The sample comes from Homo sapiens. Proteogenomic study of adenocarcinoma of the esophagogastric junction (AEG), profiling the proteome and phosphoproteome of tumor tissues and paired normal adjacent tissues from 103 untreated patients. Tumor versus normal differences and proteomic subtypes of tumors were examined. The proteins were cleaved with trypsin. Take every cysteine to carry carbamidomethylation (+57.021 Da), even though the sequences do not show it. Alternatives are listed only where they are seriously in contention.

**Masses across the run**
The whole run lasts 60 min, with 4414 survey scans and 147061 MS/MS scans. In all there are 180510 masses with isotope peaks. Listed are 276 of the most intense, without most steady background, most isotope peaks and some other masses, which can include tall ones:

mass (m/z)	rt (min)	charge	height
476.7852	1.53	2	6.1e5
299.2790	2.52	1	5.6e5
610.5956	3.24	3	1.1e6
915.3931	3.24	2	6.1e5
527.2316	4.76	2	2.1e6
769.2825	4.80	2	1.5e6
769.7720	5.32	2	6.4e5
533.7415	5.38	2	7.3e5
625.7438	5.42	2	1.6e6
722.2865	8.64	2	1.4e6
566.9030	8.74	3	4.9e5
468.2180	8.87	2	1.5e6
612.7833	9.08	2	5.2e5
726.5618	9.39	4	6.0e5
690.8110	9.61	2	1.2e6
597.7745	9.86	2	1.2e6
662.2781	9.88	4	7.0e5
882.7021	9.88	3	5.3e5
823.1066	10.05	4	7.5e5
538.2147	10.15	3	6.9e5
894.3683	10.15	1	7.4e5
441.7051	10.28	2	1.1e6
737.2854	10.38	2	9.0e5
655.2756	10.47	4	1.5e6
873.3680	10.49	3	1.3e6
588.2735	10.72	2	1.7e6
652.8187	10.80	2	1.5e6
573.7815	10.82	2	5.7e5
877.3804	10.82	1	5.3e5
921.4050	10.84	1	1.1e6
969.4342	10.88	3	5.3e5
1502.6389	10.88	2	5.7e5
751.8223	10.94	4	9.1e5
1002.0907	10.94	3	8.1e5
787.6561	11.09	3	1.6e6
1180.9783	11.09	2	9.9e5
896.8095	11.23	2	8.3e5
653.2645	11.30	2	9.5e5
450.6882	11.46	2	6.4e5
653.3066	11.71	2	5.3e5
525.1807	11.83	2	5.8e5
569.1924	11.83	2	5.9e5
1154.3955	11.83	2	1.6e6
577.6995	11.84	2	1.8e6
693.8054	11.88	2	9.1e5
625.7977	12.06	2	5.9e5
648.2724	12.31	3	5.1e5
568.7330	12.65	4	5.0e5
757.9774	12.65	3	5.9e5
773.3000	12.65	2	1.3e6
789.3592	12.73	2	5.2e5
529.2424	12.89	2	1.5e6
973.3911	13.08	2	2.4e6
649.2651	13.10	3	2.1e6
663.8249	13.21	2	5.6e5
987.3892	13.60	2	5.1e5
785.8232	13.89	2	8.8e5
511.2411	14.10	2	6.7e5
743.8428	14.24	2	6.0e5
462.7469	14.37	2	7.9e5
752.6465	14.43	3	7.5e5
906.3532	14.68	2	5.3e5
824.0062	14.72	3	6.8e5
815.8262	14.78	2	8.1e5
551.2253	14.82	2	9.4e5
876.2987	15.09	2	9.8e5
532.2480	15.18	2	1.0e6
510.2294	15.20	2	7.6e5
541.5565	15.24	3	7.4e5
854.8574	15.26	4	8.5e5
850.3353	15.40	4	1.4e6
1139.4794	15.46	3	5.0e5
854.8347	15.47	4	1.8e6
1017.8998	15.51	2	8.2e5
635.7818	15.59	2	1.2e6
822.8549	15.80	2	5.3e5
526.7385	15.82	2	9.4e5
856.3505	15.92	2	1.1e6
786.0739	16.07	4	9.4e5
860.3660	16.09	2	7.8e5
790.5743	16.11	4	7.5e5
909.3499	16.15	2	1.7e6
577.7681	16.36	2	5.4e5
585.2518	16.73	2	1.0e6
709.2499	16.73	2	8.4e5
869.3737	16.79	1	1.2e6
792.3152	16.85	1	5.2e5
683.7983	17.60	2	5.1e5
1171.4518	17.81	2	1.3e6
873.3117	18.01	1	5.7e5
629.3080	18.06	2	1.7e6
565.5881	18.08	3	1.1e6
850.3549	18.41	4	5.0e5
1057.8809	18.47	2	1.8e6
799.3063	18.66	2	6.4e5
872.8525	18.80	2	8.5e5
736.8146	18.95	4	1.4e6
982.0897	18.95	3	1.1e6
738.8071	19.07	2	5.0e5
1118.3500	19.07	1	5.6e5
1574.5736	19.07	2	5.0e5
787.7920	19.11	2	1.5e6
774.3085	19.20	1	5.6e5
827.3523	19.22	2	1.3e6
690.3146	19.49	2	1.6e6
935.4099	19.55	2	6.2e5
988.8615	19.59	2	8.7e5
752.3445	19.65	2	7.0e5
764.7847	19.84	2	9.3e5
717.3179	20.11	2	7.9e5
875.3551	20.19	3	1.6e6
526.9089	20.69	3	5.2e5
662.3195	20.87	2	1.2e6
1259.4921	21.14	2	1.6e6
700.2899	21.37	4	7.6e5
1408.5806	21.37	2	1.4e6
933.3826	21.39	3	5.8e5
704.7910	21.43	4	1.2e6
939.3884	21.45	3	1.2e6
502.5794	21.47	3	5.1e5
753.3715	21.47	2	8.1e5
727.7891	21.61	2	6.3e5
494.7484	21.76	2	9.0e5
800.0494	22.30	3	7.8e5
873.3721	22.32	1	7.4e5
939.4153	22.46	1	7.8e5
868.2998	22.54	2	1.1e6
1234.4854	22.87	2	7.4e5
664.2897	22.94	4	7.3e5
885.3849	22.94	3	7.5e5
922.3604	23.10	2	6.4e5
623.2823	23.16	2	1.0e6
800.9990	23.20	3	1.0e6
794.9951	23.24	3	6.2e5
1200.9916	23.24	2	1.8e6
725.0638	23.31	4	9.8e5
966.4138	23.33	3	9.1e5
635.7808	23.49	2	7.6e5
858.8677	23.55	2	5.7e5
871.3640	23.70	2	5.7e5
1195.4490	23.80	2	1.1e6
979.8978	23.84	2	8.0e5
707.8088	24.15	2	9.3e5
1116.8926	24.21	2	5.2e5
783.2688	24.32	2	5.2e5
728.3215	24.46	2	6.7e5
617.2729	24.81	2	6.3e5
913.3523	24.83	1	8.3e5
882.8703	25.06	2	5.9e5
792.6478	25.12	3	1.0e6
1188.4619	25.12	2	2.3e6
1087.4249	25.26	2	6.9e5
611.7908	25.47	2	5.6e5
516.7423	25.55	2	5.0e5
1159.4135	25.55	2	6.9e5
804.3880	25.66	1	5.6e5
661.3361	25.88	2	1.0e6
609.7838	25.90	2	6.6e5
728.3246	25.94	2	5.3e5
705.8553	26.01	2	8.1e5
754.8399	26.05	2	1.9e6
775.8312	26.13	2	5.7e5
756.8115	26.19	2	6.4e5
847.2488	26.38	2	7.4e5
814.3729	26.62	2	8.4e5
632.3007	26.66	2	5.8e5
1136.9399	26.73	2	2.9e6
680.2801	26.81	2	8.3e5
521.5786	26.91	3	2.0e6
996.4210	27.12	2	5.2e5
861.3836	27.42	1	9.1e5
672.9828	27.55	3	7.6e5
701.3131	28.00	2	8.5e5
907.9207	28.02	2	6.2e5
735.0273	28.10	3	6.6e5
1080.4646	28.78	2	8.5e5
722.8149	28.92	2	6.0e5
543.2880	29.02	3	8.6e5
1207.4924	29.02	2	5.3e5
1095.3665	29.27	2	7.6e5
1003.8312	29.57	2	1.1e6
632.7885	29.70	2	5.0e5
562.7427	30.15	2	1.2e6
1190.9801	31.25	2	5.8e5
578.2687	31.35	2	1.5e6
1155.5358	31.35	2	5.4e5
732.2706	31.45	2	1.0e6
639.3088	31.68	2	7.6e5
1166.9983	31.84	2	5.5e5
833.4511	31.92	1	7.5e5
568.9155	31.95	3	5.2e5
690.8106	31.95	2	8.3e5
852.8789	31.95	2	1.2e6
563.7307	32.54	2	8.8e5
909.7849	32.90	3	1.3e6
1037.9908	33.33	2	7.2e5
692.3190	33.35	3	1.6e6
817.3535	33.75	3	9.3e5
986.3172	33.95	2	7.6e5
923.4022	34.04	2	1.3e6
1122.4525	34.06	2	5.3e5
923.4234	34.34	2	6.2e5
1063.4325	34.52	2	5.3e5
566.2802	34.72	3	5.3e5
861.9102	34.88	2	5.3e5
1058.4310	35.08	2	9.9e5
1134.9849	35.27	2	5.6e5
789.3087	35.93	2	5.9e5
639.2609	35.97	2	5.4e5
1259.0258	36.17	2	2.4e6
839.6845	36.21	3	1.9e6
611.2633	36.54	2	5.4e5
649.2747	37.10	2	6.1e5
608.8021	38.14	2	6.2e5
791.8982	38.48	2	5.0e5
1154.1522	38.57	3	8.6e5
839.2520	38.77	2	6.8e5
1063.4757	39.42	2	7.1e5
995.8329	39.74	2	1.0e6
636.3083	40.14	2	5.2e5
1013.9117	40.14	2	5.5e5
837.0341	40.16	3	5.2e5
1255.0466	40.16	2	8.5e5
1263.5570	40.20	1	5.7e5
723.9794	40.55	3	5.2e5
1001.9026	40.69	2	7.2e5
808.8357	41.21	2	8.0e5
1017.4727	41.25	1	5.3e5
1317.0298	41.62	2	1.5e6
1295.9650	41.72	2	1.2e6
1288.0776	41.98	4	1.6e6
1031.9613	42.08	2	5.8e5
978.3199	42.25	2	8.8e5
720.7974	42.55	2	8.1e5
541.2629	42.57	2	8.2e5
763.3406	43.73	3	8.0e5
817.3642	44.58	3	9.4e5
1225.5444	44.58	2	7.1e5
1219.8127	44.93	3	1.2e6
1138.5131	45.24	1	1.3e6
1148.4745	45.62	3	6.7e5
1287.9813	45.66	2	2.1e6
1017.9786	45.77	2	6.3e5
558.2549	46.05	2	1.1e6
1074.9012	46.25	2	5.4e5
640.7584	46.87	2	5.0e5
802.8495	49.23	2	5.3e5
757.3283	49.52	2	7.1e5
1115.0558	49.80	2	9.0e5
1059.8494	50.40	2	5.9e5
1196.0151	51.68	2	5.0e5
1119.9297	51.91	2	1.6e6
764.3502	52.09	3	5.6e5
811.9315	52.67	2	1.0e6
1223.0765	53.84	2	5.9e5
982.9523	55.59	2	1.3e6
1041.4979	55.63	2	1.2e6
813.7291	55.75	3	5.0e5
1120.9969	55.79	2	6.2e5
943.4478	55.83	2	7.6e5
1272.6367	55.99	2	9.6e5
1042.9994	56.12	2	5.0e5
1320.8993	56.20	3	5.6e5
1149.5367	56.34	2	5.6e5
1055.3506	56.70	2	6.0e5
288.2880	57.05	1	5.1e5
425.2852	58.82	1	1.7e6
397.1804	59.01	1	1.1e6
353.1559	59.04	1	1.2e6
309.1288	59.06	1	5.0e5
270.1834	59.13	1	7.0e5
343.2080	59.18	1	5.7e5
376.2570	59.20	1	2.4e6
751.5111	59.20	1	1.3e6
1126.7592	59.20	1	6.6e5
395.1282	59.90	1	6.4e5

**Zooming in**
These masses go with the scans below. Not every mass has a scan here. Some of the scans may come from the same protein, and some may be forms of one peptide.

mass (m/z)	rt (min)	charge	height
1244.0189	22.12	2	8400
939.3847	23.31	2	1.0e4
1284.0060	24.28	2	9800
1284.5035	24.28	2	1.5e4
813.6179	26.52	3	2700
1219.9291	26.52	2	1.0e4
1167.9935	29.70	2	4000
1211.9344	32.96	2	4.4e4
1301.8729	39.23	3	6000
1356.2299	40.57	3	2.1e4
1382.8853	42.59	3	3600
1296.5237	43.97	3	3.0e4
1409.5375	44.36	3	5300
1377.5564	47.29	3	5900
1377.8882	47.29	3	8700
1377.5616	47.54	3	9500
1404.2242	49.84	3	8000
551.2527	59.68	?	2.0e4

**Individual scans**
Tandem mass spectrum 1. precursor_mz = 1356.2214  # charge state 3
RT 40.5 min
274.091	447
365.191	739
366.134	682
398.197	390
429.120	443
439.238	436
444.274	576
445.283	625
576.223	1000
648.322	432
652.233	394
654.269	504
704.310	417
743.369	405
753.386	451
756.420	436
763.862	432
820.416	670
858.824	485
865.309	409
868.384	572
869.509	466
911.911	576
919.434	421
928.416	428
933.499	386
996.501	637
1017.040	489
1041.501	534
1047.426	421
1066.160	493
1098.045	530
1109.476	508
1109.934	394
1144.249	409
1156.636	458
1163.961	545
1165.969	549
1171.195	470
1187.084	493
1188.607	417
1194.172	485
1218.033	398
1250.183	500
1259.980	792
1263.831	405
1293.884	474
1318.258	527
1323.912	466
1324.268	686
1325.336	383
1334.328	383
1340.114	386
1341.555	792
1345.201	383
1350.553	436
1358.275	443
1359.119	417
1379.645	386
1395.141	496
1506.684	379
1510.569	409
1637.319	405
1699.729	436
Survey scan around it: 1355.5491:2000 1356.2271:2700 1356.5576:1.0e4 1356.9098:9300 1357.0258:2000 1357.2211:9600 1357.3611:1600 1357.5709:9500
Ranked matches:
- YVES(+79.97)DDEKPLDDETVNEDASNENSENDITM(+15.99)QSLPK (tentative, 40%)
- YVESDDEKPLDDETVNEDASNENS(+79.97)ENDITM(+15.99)QSLPK (doubtful, 15%)
Source protein: Transcriptional regulator ATRX (ATRX, P46100), if the peptide is right
Assigned peaks (best match): 576.223 (b5-H3PO4); 820.416 (y7); 444.274 (y4); 911.911 (y16^2+); 868.384 (y15^2+); 858.824 (b14^2+); 756.420 (y7-CH4SO); 1350.553 (parent-NH3^3+); 1218.033 (y22-NH3^2+); 933.499 (y8)

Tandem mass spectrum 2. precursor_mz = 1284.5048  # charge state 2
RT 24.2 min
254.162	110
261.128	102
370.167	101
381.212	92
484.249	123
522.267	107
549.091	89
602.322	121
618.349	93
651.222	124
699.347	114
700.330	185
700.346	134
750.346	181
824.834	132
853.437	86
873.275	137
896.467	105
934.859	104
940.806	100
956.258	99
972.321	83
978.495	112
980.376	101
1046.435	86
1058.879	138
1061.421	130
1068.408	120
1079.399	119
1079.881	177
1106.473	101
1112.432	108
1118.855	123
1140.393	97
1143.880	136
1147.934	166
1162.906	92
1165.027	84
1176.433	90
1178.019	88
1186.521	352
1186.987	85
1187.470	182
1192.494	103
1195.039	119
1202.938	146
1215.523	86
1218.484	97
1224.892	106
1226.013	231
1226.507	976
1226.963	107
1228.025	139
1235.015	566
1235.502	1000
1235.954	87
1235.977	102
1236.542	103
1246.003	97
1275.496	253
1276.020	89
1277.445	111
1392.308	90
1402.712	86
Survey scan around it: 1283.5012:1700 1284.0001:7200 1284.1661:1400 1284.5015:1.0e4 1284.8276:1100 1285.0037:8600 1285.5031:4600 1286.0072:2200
Ranked matches:
- RPTETNPVTS(+79.97)NS(+79.97)DEECNETVK at M+1 (doubtful, 30%)
- RPTETNPVT(+79.97)SNS(+79.97)DEECNETVK at M+1 (doubtful, 30%)
- RPTETNPVT(+79.97)S(+79.97)NSDEECNETVK at M+1 (doubtful, 20%)
Source protein: Transcriptional regulator ATRX (ATRX, P46100), if the peptide is right
Assigned peaks (best match): 1235.015 (parent-H3PO4^2+); 1275.496 (parent-NH3^2+); 750.346 (y6); 700.346 (b6 13C); 484.249 (b4); 699.347 (b6); 978.495 (b9-H2O); 254.162 (b2); 1112.432 (b19-H3PO4^2+); 1192.494 (y10-H3PO4)

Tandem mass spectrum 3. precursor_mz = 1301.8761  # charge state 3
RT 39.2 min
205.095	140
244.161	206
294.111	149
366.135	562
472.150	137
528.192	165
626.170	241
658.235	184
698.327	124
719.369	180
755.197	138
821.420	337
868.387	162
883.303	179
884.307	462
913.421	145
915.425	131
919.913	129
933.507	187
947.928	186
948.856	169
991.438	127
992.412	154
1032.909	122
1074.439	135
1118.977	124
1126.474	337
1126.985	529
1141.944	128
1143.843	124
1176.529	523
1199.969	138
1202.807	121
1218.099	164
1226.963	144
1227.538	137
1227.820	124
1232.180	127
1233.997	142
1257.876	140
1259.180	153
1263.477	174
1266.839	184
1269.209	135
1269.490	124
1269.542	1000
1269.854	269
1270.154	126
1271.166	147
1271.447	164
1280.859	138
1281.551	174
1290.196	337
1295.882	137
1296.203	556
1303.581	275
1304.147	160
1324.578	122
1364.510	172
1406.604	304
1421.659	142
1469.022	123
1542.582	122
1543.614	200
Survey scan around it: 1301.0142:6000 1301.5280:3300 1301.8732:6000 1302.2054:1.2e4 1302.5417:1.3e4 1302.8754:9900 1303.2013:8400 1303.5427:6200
Ranked matches:
- VES(+79.97)DDEKPLDDETVNEDASNENSENDITM(+15.99)QSLPK (leaning, 65%)
Source protein: Transcriptional regulator ATRX (ATRX, P46100), if the peptide is right
Assigned peaks: 1296.203 (parent-NH3^3+); 1126.985 (y20^2+ 13C); 1126.474 (y20^2+); 626.170 (b5); 244.161 (y2); 933.507 (y8); 719.369 (y6); 883.303 (b7); 1263.477 (b22^2+); 528.192 (b5-H3PO4); 868.387 (y15^2+); 992.412 (b18-H3PO4^2+); 755.197 (b6); 1295.882 (parent-H2O^3+); 1269.209 (parent-H3PO4^3+); 1141.944 (b20^2+); 1542.582 (b27^2+)

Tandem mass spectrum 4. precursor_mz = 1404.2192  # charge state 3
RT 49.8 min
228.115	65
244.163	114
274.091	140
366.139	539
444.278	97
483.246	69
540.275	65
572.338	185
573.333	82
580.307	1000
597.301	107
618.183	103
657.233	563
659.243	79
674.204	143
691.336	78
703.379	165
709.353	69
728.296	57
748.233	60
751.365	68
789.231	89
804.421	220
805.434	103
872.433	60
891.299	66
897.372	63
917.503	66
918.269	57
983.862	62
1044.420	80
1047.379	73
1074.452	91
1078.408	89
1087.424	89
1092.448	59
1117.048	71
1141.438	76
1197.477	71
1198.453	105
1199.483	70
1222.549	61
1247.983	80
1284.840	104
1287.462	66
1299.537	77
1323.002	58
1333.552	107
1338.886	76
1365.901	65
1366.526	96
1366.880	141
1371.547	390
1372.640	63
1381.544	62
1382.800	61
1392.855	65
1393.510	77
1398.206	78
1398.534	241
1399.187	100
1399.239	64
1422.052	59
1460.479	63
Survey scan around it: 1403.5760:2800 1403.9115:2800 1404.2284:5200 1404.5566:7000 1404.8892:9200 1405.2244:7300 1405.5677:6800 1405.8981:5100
Ranked matches:
- Y(+79.97)VESDDEKPLDDETVNEDAS(+79.97)NENS(+79.97)ENDITMQSLPK (doubtful, 30%)
- YVES(+79.97)DDEKPLDDETVNEDAS(+79.97)NENS(+79.97)ENDITMQSLPK (doubtful, 25%)
- Y(+79.97)VESDDEKPLDDET(+79.97)VNEDASNENS(+79.97)ENDITMQSLPK (doubtful, 15%)
- YVES(+79.97)DDEKPLDDET(+79.97)VNEDASNENS(+79.97)ENDITMQSLPK (doubtful, 10%)
Source protein: Transcriptional regulator ATRX (ATRX, P46100), if the peptide is right
Assigned peaks (best match): 1371.547 (b11); 1398.534 (parent-NH3^3+); 804.421 (y7); 572.338 (y5); 703.379 (y6); 674.204 (b5); 244.163 (y2); 1198.453 (y20^2+); 444.278 (y4); 789.231 (b6); 1078.408 (b18-H2O^2+); 1087.424 (b18^2+); 1247.983 (y21^2+); 1398.206 (parent-H2O^3+); 1141.438 (y19^2+); 917.503 (y8); 983.862 (y16^2+); 1092.448 (y19-H3PO4^2+); 918.269 (b7)

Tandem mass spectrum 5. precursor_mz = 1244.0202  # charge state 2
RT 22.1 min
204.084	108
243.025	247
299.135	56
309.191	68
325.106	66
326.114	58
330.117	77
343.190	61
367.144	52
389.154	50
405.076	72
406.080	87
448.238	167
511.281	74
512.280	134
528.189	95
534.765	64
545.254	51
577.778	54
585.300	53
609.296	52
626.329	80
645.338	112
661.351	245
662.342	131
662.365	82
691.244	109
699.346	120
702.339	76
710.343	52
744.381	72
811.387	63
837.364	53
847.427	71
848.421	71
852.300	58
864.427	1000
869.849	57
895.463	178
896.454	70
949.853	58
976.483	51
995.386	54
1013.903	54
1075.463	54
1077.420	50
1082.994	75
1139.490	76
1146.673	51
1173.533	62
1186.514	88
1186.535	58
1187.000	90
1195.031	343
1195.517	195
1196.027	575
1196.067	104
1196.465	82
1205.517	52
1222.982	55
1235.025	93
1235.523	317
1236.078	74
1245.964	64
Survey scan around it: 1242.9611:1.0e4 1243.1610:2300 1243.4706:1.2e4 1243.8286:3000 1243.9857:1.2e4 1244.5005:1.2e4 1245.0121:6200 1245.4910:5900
Ranked matches:
- RPTETNPVTSNS(+79.97)DEECNETVK (doubtful, 20%)
- RPTETNPVTS(+79.97)NSDEECNETVK (doubtful, 20%)
- RPTETNPVT(+79.97)SNSDEECNETVK (doubtful, 15%)
- RPTETNPVTSNSDEECNET(+79.97)VK (doubtful, 5%)
Source protein: Transcriptional regulator ATRX (ATRX, P46100), if the peptide is right
Assigned peaks (best match): 1195.031 (parent-H3PO4^2+); 1235.523 (parent-NH3^2+); 895.463 (b8); 699.346 (b6); 1235.025 (parent-H2O^2+); 585.300 (b5)

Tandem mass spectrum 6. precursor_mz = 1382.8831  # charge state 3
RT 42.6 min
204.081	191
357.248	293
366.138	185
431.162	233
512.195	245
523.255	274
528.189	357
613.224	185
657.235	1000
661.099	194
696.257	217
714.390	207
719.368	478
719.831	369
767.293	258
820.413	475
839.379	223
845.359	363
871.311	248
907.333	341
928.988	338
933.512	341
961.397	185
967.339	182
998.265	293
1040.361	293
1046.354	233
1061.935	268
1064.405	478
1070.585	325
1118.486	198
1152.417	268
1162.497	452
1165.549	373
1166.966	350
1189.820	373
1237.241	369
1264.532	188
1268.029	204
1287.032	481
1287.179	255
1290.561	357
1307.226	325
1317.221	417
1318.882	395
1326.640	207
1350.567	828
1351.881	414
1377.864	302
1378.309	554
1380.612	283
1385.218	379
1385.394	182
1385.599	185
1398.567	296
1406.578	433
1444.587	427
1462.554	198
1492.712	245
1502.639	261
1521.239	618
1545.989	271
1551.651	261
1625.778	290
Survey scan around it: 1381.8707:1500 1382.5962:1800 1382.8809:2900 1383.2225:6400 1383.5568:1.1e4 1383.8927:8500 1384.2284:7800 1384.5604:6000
Ranked matches:
- YVESDDEKPLDDETVNEDAS(+79.97)NENS(+79.97)ENDITM(+15.99)QSLPK (doubtful, 10%)
- YVESDDEKPLDDET(+79.97)VNEDAS(+79.97)NENSENDITM(+15.99)QSLPK (doubtful, 10%)
- YVES(+79.97)DDEKPLDDETVNEDAS(+79.97)NENSENDITM(+15.99)QSLPK (doubtful, 10%)
- YVES(+79.97)DDEKPLDDET(+79.97)VNEDASNENSENDITM(+15.99)QSLPK (doubtful, 10%)
Source protein: Transcriptional regulator ATRX (ATRX, P46100), if the peptide is right
Assigned peaks (best match): 719.368 (y6); 820.413 (y7); 1406.578 (b12); 933.512 (y8); 357.248 (y3)

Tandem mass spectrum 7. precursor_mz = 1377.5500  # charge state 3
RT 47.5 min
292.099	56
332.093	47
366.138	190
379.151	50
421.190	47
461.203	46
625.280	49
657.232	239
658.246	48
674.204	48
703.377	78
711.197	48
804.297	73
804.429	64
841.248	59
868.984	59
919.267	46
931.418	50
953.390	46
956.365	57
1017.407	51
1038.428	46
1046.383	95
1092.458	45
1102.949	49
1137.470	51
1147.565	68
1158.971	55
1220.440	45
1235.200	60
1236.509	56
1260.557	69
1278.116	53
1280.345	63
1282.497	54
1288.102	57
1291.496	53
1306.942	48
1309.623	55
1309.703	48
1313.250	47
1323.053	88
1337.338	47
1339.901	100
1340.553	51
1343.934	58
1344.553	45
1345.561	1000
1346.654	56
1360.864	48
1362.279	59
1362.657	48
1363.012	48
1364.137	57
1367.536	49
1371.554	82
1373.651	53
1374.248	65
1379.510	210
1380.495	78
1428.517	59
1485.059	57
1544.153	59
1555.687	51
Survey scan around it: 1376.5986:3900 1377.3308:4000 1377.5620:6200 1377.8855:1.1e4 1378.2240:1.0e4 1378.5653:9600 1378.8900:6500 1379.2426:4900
Ranked matches:
- YVES(+79.97)DDEKPLDDETVNEDAS(+79.97)NENSENDITMQSLPK (tentative, 55%)
- YVES(+79.97)DDEKPLDDET(+79.97)VNEDASNENSENDITMQSLPK (doubtful, 15%)
- YVES(+79.97)DDEKPLDDETVNEDASNENS(+79.97)ENDITMQSLPK (doubtful, 10%)
Source protein: Transcriptional regulator ATRX (ATRX, P46100), if the peptide is right
Assigned peaks (best match): 1379.510 (b24-H3PO4^2+); 1046.383 (b8); 1323.053 (y23^2+); 1371.554 (b11); 703.377 (y6); 804.429 (y7); 1428.517 (b24^2+); 956.365 (b16-H2O^2+); 674.204 (b5); 1362.657 (y12); 461.203 (b4-H3PO4); 1038.428 (b18-H3PO4^2+); 1092.458 (y19-H2O^2+)

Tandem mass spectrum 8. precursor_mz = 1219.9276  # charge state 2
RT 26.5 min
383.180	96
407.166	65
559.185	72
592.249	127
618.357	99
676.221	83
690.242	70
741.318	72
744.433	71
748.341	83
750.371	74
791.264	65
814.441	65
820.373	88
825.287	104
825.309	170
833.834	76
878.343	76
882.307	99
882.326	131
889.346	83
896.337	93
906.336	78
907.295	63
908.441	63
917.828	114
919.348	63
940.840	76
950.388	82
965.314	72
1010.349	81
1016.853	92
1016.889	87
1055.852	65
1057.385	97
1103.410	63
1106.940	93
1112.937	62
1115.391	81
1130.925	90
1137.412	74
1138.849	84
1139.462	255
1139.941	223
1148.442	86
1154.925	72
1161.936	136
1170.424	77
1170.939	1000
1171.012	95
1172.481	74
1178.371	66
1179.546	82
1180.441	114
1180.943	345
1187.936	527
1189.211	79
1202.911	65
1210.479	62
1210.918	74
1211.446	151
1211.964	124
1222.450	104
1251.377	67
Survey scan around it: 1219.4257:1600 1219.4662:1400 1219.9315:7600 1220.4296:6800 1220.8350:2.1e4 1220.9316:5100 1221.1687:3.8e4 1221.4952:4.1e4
Ranked matches:
- YYM(+15.99)SDDISRDS(+79.97)DGMDEQCR (tentative, 45%)
- YYM(+15.99)SDDIS(+79.97)RDSDGMDEQCR (doubtful, 15%)
Source protein: Transcriptional regulator ATRX (ATRX, P46100), if the peptide is right
Assigned peaks (best match): 1170.939 (parent-H3PO4^2+); 1187.936 (parent-CH4SO^2+); 882.326 (y14^2+); 592.249 (y4); 676.221 (b5); 1010.349 (y8); 1210.918 (parent-H2O^2+); 690.242 (y5-NH3); 791.264 (b6)

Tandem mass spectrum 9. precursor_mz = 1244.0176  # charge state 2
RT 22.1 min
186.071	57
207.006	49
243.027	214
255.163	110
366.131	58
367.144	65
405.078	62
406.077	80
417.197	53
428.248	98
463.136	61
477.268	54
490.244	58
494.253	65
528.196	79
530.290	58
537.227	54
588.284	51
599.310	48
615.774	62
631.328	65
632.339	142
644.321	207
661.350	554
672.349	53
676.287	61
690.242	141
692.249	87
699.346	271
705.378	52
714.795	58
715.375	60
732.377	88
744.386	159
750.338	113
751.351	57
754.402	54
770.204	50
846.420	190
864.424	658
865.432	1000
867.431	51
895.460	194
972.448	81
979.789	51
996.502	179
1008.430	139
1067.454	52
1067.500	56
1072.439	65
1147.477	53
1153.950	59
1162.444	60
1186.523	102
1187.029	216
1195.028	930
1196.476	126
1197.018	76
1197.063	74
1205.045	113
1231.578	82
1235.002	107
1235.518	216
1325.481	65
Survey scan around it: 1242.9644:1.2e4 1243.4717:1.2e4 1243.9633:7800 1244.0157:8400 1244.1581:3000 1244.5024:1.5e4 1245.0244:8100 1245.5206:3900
Ranked matches:
- RPTETNPVTS(+79.97)NSDEECNETVK (tentative, 55%)
- RPTETNPVTSNS(+79.97)DEECNETVK (doubtful, 30%)
Source protein: Transcriptional regulator ATRX (ATRX, P46100)
Assigned peaks (best match): 1195.028 (parent-H3PO4^2+); 699.346 (b6); 1235.518 (parent-NH3^2+); 895.460 (b8); 996.502 (b9); 1008.430 (y8); 750.338 (y6); 1235.002 (parent-H2O^2+); 1072.439 (b19-H3PO4^2+); 1162.444 (b20-NH3^2+)

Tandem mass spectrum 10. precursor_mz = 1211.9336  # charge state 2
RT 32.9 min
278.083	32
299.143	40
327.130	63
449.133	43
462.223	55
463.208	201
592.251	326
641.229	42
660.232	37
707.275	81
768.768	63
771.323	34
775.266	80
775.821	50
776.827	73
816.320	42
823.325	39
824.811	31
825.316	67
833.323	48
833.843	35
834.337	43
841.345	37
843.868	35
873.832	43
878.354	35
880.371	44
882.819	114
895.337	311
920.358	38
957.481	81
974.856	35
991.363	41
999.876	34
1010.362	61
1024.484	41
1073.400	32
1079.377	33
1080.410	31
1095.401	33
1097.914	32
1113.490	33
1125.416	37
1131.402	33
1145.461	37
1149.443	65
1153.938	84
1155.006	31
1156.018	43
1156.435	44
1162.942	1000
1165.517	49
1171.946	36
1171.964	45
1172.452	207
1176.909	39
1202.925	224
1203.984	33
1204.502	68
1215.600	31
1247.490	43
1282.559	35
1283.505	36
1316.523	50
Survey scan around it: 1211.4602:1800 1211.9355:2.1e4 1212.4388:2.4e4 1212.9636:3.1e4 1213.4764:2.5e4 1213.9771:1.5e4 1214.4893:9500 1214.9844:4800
Ranked matches:
- YYMSDDISRDS(+79.97)DGMDEQCR (leaning, 80%)
- YYMSDDIS(+79.97)RDSDGMDEQCR (doubtful, 15%)
Source protein: Transcriptional regulator ATRX (ATRX, P46100)
Assigned peaks (best match): 1162.942 (parent-H3PO4^2+); 592.251 (y4); 895.337 (y7); 1202.925 (parent-H2O^2+); 463.208 (y3); 707.275 (y5); 775.266 (b6); 327.130 (b2); 1010.362 (y8); 775.821 (y13-H3PO4^2+); 833.323 (y14-H3PO4^2+); 449.133 (internal MSDD); 299.143 (a2); 660.232 (b5); 999.876 (y17-H3PO4^2+); 1079.377 (y9-H3PO4); 824.811 (y13^2+)

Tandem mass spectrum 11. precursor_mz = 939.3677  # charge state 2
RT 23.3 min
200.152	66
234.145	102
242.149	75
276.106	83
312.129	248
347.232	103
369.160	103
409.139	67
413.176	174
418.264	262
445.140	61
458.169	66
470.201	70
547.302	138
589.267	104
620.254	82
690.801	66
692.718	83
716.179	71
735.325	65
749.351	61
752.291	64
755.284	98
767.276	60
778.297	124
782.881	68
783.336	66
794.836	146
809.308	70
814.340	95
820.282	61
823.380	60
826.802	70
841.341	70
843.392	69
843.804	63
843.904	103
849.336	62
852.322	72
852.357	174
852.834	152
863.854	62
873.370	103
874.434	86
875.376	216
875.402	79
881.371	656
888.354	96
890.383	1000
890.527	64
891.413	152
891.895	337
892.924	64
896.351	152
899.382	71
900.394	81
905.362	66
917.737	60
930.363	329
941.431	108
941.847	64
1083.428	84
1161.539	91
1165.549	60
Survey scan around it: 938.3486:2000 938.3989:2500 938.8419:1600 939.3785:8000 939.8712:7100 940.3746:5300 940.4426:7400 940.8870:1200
Ranked matches:
- SSHTGFCQSS(+79.97)GDEALSK (tentative, 50%)
- SSHTGFCQS(+79.97)SGDEALSK (tentative, 45%)
Source protein: Transcriptional regulator ATRX (ATRX, P46100)
Assigned peaks (best match): 890.383 (parent-H3PO4^2+); 930.363 (parent-H2O^2+); 418.264 (y4); 312.129 (b3); 413.176 (b4); 852.357 (y15^2+); 547.302 (y5); 347.232 (y3); 234.145 (y2); 1083.428 (y10-H2O); 875.402 (y9-H3PO4); 470.201 (b5); 905.362 (b8)

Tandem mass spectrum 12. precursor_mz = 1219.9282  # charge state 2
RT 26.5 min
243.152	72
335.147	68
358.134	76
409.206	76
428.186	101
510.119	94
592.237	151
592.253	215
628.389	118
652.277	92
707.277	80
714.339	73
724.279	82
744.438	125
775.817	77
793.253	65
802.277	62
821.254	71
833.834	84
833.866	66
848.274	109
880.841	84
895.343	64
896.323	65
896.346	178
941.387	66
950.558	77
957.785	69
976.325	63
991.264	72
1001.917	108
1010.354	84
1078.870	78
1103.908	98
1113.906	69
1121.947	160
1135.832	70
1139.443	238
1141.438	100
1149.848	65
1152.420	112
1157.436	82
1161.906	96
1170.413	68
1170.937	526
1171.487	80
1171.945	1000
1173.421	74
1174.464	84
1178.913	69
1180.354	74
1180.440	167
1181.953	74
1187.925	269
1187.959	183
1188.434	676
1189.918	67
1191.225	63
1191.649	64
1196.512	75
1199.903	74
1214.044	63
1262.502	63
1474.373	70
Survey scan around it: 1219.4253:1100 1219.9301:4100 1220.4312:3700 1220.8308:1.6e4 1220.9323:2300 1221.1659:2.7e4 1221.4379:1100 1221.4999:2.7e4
Ranked matches:
- YYM(+15.99)SDDISRDS(+79.97)DGMDEQCR (fairly confident, 85%)
Source protein: Transcriptional regulator ATRX (ATRX, P46100)
Assigned peaks: 1170.937 (parent-H3PO4^2+); 592.253 (y4); 1010.354 (y8); 707.277 (y5); 775.817 (y13-H3PO4^2+); 335.147 (y2); 895.343 (y7); 1262.502 (b10)

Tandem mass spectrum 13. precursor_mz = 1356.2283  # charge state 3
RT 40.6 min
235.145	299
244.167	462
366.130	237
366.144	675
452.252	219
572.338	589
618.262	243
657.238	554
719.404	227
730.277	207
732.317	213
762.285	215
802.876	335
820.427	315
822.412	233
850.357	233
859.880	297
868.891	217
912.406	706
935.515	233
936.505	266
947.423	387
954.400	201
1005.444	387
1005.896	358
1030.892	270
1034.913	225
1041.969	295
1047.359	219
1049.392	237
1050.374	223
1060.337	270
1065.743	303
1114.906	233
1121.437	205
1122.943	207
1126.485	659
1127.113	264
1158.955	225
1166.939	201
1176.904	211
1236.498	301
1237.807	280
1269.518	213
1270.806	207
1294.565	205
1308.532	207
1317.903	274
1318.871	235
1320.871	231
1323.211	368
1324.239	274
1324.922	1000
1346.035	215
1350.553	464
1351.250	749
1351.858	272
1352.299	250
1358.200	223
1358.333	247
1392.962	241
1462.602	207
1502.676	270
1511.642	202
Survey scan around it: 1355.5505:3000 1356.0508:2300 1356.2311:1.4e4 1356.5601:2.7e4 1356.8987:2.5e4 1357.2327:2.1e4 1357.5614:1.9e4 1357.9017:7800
Ranked matches:
- YVES(+79.97)DDEKPLDDETVNEDASNENSENDITM(+15.99)QSLPK (tentative, 50%)
- YVESDDEKPLDDETVNEDASNENS(+79.97)ENDITM(+15.99)QSLPK (doubtful, 5%)
Source protein: Transcriptional regulator ATRX (ATRX, P46100), if the peptide is right
Assigned peaks (best match): 1126.485 (y20^2+); 572.338 (y5); 1350.553 (parent-NH3^3+); 244.167 (y2); 947.423 (y17^2+); 820.427 (y7); 235.145 (a2); 859.880 (y15-NH3^2+); 1122.943 (b19^2+)

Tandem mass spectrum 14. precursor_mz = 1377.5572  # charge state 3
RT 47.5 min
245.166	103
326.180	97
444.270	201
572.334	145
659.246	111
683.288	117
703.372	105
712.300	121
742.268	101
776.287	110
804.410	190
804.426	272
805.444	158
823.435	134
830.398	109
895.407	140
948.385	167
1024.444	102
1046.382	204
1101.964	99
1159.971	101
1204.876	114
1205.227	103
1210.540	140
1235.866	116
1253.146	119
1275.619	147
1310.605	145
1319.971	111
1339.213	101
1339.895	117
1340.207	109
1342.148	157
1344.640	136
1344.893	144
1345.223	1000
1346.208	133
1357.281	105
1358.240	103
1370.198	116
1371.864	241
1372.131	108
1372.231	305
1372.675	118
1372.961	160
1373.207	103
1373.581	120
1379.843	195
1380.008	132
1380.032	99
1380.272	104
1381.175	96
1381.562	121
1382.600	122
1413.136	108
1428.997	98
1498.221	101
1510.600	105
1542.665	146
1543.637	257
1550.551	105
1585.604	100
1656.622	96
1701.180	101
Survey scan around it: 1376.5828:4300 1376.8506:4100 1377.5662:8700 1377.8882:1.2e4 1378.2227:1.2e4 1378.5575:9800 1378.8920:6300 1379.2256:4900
Ranked matches:
- YVES(+79.97)DDEKPLDDETVNEDASNENS(+79.97)ENDITMQSLPK (tentative, 40%)
- YVES(+79.97)DDEKPLDDETVNEDAS(+79.97)NENSENDITMQSLPK (doubtful, 10%)
Source protein: Transcriptional regulator ATRX (ATRX, P46100), if the peptide is right
Assigned peaks (best match): 804.426 (y7); 1371.864 (parent-NH3^3+); 1046.382 (b8); 948.385 (b8-H3PO4); 1275.619 (y11); 572.334 (y5); 1344.893 (parent-H3PO4^3+); 1344.640 (y12-H3PO4); 703.372 (y6)

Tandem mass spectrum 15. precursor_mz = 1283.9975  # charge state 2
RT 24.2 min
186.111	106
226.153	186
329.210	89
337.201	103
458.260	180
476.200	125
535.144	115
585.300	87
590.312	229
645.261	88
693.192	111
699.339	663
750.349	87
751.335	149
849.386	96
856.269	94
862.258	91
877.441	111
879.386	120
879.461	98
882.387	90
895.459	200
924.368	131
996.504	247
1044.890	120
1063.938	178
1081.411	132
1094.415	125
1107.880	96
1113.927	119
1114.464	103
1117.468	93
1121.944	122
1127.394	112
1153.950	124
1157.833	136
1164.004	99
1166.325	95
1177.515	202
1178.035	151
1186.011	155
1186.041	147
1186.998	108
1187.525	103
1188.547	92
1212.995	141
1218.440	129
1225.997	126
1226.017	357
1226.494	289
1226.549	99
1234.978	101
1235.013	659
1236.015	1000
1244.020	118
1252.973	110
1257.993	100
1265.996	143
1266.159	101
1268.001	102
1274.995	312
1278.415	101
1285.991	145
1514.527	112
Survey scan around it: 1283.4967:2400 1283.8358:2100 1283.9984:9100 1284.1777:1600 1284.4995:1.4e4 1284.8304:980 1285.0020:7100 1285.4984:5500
Ranked matches:
- RPTETNPVTS(+79.97)NS(+79.97)DEECNETVK (fairly confident, 85%)
Source protein: Transcriptional regulator ATRX (ATRX, P46100)
Assigned peaks: 699.339 (b6); 1235.013 (parent-H3PO4^2+); 1274.995 (parent-H2O^2+); 996.504 (b9); 590.312 (y5); 895.459 (b8); 458.260 (y4-H2O); 879.386 (y7); 877.441 (b8-H2O); 337.201 (b3-H2O); 585.300 (b5); 750.349 (y6)

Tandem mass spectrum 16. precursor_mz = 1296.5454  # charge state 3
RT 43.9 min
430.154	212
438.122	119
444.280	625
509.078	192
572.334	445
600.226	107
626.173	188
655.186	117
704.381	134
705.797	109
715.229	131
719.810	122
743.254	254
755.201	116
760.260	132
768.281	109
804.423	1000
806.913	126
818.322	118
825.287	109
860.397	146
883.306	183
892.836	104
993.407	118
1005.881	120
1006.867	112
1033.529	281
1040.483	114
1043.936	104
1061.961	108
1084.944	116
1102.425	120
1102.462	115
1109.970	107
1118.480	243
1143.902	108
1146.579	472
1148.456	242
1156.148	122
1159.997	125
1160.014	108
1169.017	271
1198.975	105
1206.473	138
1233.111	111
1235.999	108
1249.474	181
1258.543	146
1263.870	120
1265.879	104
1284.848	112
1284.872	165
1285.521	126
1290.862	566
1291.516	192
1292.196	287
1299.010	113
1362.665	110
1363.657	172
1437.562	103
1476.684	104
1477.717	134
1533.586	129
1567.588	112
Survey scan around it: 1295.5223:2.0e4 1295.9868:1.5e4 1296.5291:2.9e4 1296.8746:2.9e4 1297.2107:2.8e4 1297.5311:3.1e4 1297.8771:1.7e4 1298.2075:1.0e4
Ranked matches:
- VES(+79.97)DDEKPLDDETVNEDASNENSENDITMQSLPK (fairly confident, 90%)
Source protein: Transcriptional regulator ATRX (ATRX, P46100)
Assigned peaks: 804.423 (y7); 444.280 (y4); 1290.862 (parent-NH3^3+); 1146.579 (y10); 572.334 (y5); 1118.480 (y20^2+); 430.154 (internal NEDA); 626.173 (b5); 883.306 (b7); 1363.657 (y12 13C); 860.397 (y15^2+); 1206.473 (b21^2+); 1533.586 (b27-H2O^2+); 1005.881 (b17^2+); 1263.870 (parent-H3PO4^3+); 818.322 (b14-NH3^2+); 755.201 (b6); 1084.944 (b19^2+); 1362.665 (y12); 768.281 (b13-H2O^2+); 1109.970 (y20-NH3^2+); 1476.684 (y13)

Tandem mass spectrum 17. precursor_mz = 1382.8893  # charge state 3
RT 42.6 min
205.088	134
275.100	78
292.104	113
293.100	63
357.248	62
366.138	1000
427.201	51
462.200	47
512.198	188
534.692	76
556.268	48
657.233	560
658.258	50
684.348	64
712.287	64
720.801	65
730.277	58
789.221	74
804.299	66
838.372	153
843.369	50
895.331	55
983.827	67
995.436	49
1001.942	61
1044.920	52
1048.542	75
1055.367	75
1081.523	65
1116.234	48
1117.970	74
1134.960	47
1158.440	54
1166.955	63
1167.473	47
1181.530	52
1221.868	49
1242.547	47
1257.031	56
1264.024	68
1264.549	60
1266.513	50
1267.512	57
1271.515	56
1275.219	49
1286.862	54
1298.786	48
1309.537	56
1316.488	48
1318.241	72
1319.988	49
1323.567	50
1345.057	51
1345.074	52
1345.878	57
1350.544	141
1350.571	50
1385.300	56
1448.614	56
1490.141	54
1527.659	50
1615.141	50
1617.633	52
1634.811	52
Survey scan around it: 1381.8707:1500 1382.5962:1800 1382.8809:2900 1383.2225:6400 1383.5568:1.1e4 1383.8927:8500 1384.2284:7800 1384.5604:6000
Ranked matches:
- YVES(+79.97)DDEKPLDDETVNEDASNENSENDITM(+15.99)QS(+79.97)LPK (doubtful, 20%)
- YVES(+79.97)DDEKPLDDETVNEDASNENSENDIT(+79.97)M(+15.99)QSLPK (doubtful, 5%)
- YVESDDEKPLDDETVNEDASNENS(+79.97)ENDITM(+15.99)QS(+79.97)LPK (doubtful, 5%)
Source protein: Transcriptional regulator ATRX (ATRX, P46100), if the peptide is right
Assigned peaks (best match): 789.221 (b6); 720.801 (y12-H2O^2+); 357.248 (y3); 1044.920 (y18^2+); 1266.513 (y22^2+); 1615.141 (b28-H2O^2+); 1242.547 (y10)

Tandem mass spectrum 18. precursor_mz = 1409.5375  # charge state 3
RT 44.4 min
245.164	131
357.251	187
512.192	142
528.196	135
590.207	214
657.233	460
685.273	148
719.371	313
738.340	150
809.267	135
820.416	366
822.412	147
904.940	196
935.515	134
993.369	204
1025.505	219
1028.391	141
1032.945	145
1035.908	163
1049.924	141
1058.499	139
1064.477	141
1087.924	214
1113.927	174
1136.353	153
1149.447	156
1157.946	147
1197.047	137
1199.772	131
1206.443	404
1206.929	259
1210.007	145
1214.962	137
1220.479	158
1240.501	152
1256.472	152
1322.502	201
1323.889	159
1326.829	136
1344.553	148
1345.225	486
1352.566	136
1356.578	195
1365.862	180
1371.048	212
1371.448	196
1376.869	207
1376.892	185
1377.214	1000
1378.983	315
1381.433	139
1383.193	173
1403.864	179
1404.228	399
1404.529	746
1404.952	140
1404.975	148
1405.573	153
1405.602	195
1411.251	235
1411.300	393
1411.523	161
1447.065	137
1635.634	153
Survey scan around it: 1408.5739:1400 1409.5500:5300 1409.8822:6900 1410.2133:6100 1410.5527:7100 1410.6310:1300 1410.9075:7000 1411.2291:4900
Ranked matches: unassigned

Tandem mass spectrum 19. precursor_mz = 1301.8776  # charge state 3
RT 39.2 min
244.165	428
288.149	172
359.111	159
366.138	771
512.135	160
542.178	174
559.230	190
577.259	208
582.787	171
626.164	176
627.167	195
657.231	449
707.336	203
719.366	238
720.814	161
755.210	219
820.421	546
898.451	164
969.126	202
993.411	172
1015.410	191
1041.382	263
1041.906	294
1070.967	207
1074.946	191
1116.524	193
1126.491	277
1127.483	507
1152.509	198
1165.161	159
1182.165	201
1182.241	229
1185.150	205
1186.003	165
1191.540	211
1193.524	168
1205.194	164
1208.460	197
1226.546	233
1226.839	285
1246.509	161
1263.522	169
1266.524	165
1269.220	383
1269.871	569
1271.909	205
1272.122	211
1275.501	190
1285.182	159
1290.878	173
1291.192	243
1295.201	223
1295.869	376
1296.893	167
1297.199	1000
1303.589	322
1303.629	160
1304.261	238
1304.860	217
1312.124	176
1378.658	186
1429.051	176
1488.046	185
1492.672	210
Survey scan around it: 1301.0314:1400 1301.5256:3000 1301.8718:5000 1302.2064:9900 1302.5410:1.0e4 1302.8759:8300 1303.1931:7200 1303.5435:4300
Compared with scan 16, the neutral mass is about 16.00 Da heavier. The peaks in common include scan 16's b5 and b6. Shifted by that mass, divided by the ion's charge: scan 16's y7 to 820.421, y12 to 1378.658, y13 to 1492.672, y20^2+ to 1126.491.
Ranked matches:
- VES(+79.97)DDEKPLDDETVNEDASNENSENDITM(+15.99)QSLPK (fairly confident, 90%)
Source protein: Transcriptional regulator ATRX (ATRX, P46100)
Assigned peaks: 820.421 (y7); 657.231 (b6-H3PO4); 244.165 (y2); 1269.220 (parent-H3PO4^3+); 1295.869 (parent-H2O^3+); 1126.491 (y20^2+); 719.366 (y6); 1226.546 (y22^2+); 755.210 (b6); 1492.672 (y13); 1208.460 (b10); 1378.658 (y12); 626.164 (b5)

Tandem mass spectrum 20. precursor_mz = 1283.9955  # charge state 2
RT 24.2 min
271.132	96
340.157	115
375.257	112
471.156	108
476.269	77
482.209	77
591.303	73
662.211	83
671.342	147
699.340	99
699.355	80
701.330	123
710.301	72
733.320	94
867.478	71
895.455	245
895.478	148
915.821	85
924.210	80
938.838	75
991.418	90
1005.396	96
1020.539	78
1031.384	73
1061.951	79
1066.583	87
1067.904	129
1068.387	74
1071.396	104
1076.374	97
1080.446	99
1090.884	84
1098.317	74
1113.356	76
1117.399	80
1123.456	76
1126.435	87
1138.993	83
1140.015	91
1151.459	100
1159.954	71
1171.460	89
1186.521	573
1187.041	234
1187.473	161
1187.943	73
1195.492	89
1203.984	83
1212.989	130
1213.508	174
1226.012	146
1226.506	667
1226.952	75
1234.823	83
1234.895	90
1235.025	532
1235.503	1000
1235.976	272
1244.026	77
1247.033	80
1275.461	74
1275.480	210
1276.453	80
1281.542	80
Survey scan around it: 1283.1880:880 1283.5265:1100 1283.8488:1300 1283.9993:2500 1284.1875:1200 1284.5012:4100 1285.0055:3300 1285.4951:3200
Ranked matches:
- RPTETNPVTS(+79.97)NS(+79.97)DEECNETVK (doubtful, 25%)
- RPTETNPVT(+79.97)SNS(+79.97)DEECNETVK (doubtful, 20%)
- RPTETNPVT(+79.97)S(+79.97)NSDEECNETVK (doubtful, 15%)
Source protein: Transcriptional regulator ATRX (ATRX, P46100), if the peptide is right
Assigned peaks (best match): 1235.025 (parent-H3PO4^2+); 895.455 (b8); 1275.480 (parent-NH3^2+); 699.340 (b6); 733.320 (y6-NH3); 991.418 (y8-NH3); 476.269 (y4); 1123.456 (y9)

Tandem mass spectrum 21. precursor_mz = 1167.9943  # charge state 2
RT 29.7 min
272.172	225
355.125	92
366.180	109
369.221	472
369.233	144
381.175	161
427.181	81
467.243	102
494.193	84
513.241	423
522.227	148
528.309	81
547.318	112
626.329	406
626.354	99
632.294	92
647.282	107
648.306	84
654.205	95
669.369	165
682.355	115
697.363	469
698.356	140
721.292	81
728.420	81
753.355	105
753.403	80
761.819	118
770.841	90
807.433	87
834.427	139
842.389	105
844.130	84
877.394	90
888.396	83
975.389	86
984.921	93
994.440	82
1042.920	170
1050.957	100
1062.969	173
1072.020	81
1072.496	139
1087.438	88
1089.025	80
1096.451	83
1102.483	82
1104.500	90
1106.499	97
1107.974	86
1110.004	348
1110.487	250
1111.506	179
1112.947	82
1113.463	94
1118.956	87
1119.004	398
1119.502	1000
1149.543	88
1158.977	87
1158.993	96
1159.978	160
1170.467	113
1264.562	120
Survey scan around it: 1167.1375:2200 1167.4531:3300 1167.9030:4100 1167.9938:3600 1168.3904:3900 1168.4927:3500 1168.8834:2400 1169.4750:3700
Ranked matches:
- LHDFLAHSSEESEETSS(+79.97)PPR (doubtful, 35%)
- LHDFLAHS(+79.97)SEESEETSSPPR (doubtful, 20%)
- LHDFLAHSS(+79.97)EESEETSSPPR (doubtful, 15%)
- LHDFLAHSSEES(+79.97)EETSSPPR (doubtful, 10%)
Source protein: Transcriptional regulator ATRX (ATRX, P46100), if the peptide is right
Assigned peaks (best match): 1119.502 (b10-H2O); 369.221 (y3); 697.363 (b6); 513.241 (b4); 626.329 (b5); 1119.004 (parent-H3PO4^2+); 272.172 (y2); 1042.920 (y18^2+); 669.369 (a6); 834.427 (b7); 366.180 (b3); 1158.993 (parent-H2O^2+); 770.841 (y14-H3PO4^2+)

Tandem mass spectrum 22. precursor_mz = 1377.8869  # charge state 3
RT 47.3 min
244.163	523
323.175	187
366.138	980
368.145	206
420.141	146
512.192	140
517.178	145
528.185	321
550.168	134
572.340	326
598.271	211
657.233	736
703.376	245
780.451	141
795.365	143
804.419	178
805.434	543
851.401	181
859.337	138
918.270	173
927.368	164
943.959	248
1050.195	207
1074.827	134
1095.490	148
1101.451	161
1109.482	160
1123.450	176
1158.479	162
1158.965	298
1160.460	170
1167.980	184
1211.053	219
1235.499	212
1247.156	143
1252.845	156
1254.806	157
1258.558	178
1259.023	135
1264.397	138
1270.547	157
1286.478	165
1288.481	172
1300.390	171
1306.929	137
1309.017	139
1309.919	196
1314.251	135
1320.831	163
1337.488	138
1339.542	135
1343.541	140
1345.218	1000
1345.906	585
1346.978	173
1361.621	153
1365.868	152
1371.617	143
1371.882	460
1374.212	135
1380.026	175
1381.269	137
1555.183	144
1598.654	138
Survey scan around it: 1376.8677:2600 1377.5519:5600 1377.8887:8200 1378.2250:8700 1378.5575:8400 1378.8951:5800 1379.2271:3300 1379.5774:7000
Ranked matches:
- YVES(+79.97)DDEKPLDDETVNEDASNENS(+79.97)ENDITMQSLPK at M+1 (doubtful, 30%)
- YVES(+79.97)DDEKPLDDETVNEDAS(+79.97)NENSENDITMQSLPK at M+1 (doubtful, 10%)
Source protein: Transcriptional regulator ATRX (ATRX, P46100), if the peptide is right
Assigned peaks (best match): 244.163 (y2); 1371.882 (parent-NH3^3+); 572.340 (y5); 703.376 (y6); 851.401 (y15-H3PO4^2+); 804.419 (y7); 918.270 (b7); 1158.479 (y20^2+); 1101.451 (y19^2+); 1109.482 (y20-H3PO4^2+); 1247.156 (y32^3+); 1598.654 (y28-NH3^2+)

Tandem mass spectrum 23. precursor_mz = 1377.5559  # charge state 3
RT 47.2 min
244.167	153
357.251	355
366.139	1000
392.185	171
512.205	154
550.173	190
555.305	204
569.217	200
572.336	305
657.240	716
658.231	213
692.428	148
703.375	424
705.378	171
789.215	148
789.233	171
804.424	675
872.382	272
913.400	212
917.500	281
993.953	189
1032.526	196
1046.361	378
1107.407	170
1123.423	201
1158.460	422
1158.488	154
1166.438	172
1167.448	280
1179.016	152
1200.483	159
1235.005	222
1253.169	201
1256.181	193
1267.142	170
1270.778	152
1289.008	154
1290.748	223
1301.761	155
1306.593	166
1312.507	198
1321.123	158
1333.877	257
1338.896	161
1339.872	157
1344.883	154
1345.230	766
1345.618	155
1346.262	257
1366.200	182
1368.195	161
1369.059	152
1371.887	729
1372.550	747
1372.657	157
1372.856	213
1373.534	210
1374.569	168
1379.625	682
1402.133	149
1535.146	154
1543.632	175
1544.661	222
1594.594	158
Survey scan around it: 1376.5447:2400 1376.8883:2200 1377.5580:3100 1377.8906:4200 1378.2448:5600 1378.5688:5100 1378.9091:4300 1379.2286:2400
Ranked matches:
- YVES(+79.97)DDEKPLDDETVNEDASNENS(+79.97)ENDITMQSLPK (tentative, 55%)
- YVES(+79.97)DDEKPLDDETVNEDAS(+79.97)NENSENDITMQSLPK (doubtful, 20%)
- YVES(+79.97)DDEKPLDDET(+79.97)VNEDASNENSENDITMQSLPK (doubtful, 10%)
Source protein: Transcriptional regulator ATRX (ATRX, P46100)
Assigned peaks (best match): 1371.887 (parent-NH3^3+); 804.424 (y7); 703.375 (y6); 1158.460 (y20^2+); 1046.361 (b8); 357.251 (y3); 572.336 (y5); 917.500 (y8); 555.305 (y5-NH3); 1032.526 (y9); 1166.438 (b20^2+); 392.185 (b3); 789.233 (b6); 1344.883 (parent-H3PO4^3+); 244.167 (y2)

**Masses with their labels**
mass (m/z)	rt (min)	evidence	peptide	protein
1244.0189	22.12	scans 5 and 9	RPTETNPVTS(+79.97)NSDEECNETVK (site uncertain)	ATRX
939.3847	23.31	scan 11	SSHTGFCQSS(+79.97)GDEALSK (site uncertain)	ATRX
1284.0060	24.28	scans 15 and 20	RPTETNPVTS(+79.97)NS(+79.97)DEECNETVK	ATRX
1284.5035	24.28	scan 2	RPTETNPVTS(+79.97)NS(+79.97)DEECNETVK at M+1 (only a guess)	ATRX, if the peptide is right
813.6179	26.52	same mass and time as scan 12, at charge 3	YYM(+15.99)SDDISRDS(+79.97)DGMDEQCR	ATRX
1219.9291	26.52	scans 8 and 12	YYM(+15.99)SDDISRDS(+79.97)DGMDEQCR	ATRX
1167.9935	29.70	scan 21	LHDFLAHSSEESEETSS(+79.97)PPR (only a guess)	ATRX, if the peptide is right
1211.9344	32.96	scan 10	YYMSDDISRDS(+79.97)DGMDEQCR (site uncertain)	ATRX
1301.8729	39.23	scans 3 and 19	VES(+79.97)DDEKPLDDETVNEDASNENSENDITM(+15.99)QSLPK	ATRX
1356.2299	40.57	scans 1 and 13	YVES(+79.97)DDEKPLDDETVNEDASNENSENDITM(+15.99)QSLPK (only a guess)	ATRX, if the peptide is right
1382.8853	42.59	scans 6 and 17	YVES(+79.97)DDEKPLDDETVNEDASNENSENDITM(+15.99)QS(+79.97)LPK (only a guess)	ATRX, if the peptide is right
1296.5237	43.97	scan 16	VES(+79.97)DDEKPLDDETVNEDASNENSENDITMQSLPK	ATRX
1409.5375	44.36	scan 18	unknown	-
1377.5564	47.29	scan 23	YVES(+79.97)DDEKPLDDETVNEDASNENS(+79.97)ENDITMQSLPK (site uncertain)	ATRX
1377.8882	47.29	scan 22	YVES(+79.97)DDEKPLDDETVNEDASNENS(+79.97)ENDITMQSLPK at M+1 (only a guess)	ATRX, if the peptide is right
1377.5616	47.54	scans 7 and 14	YVES(+79.97)DDEKPLDDETVNEDAS(+79.97)NENSENDITMQSLPK (uncertain)	ATRX, if the peptide is right
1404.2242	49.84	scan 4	Y(+79.97)VESDDEKPLDDETVNEDAS(+79.97)NENS(+79.97)ENDITMQSLPK (only a guess)	ATRX, if the peptide is right
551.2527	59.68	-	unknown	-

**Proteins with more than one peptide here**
- Scans 9, 10, 11, 12, 15, 16, 19 and 23: 5 peptides of Transcriptional regulator ATRX (ATRX, P46100). These scans cover residues 89-123, 203-221, 666-686 and 1236-1252 of its 2492 residues. Scans 1, 2, 3, 4, 5, 6, 7, 8, 13, 14, 17, 20, 21 and 22 may belong here too.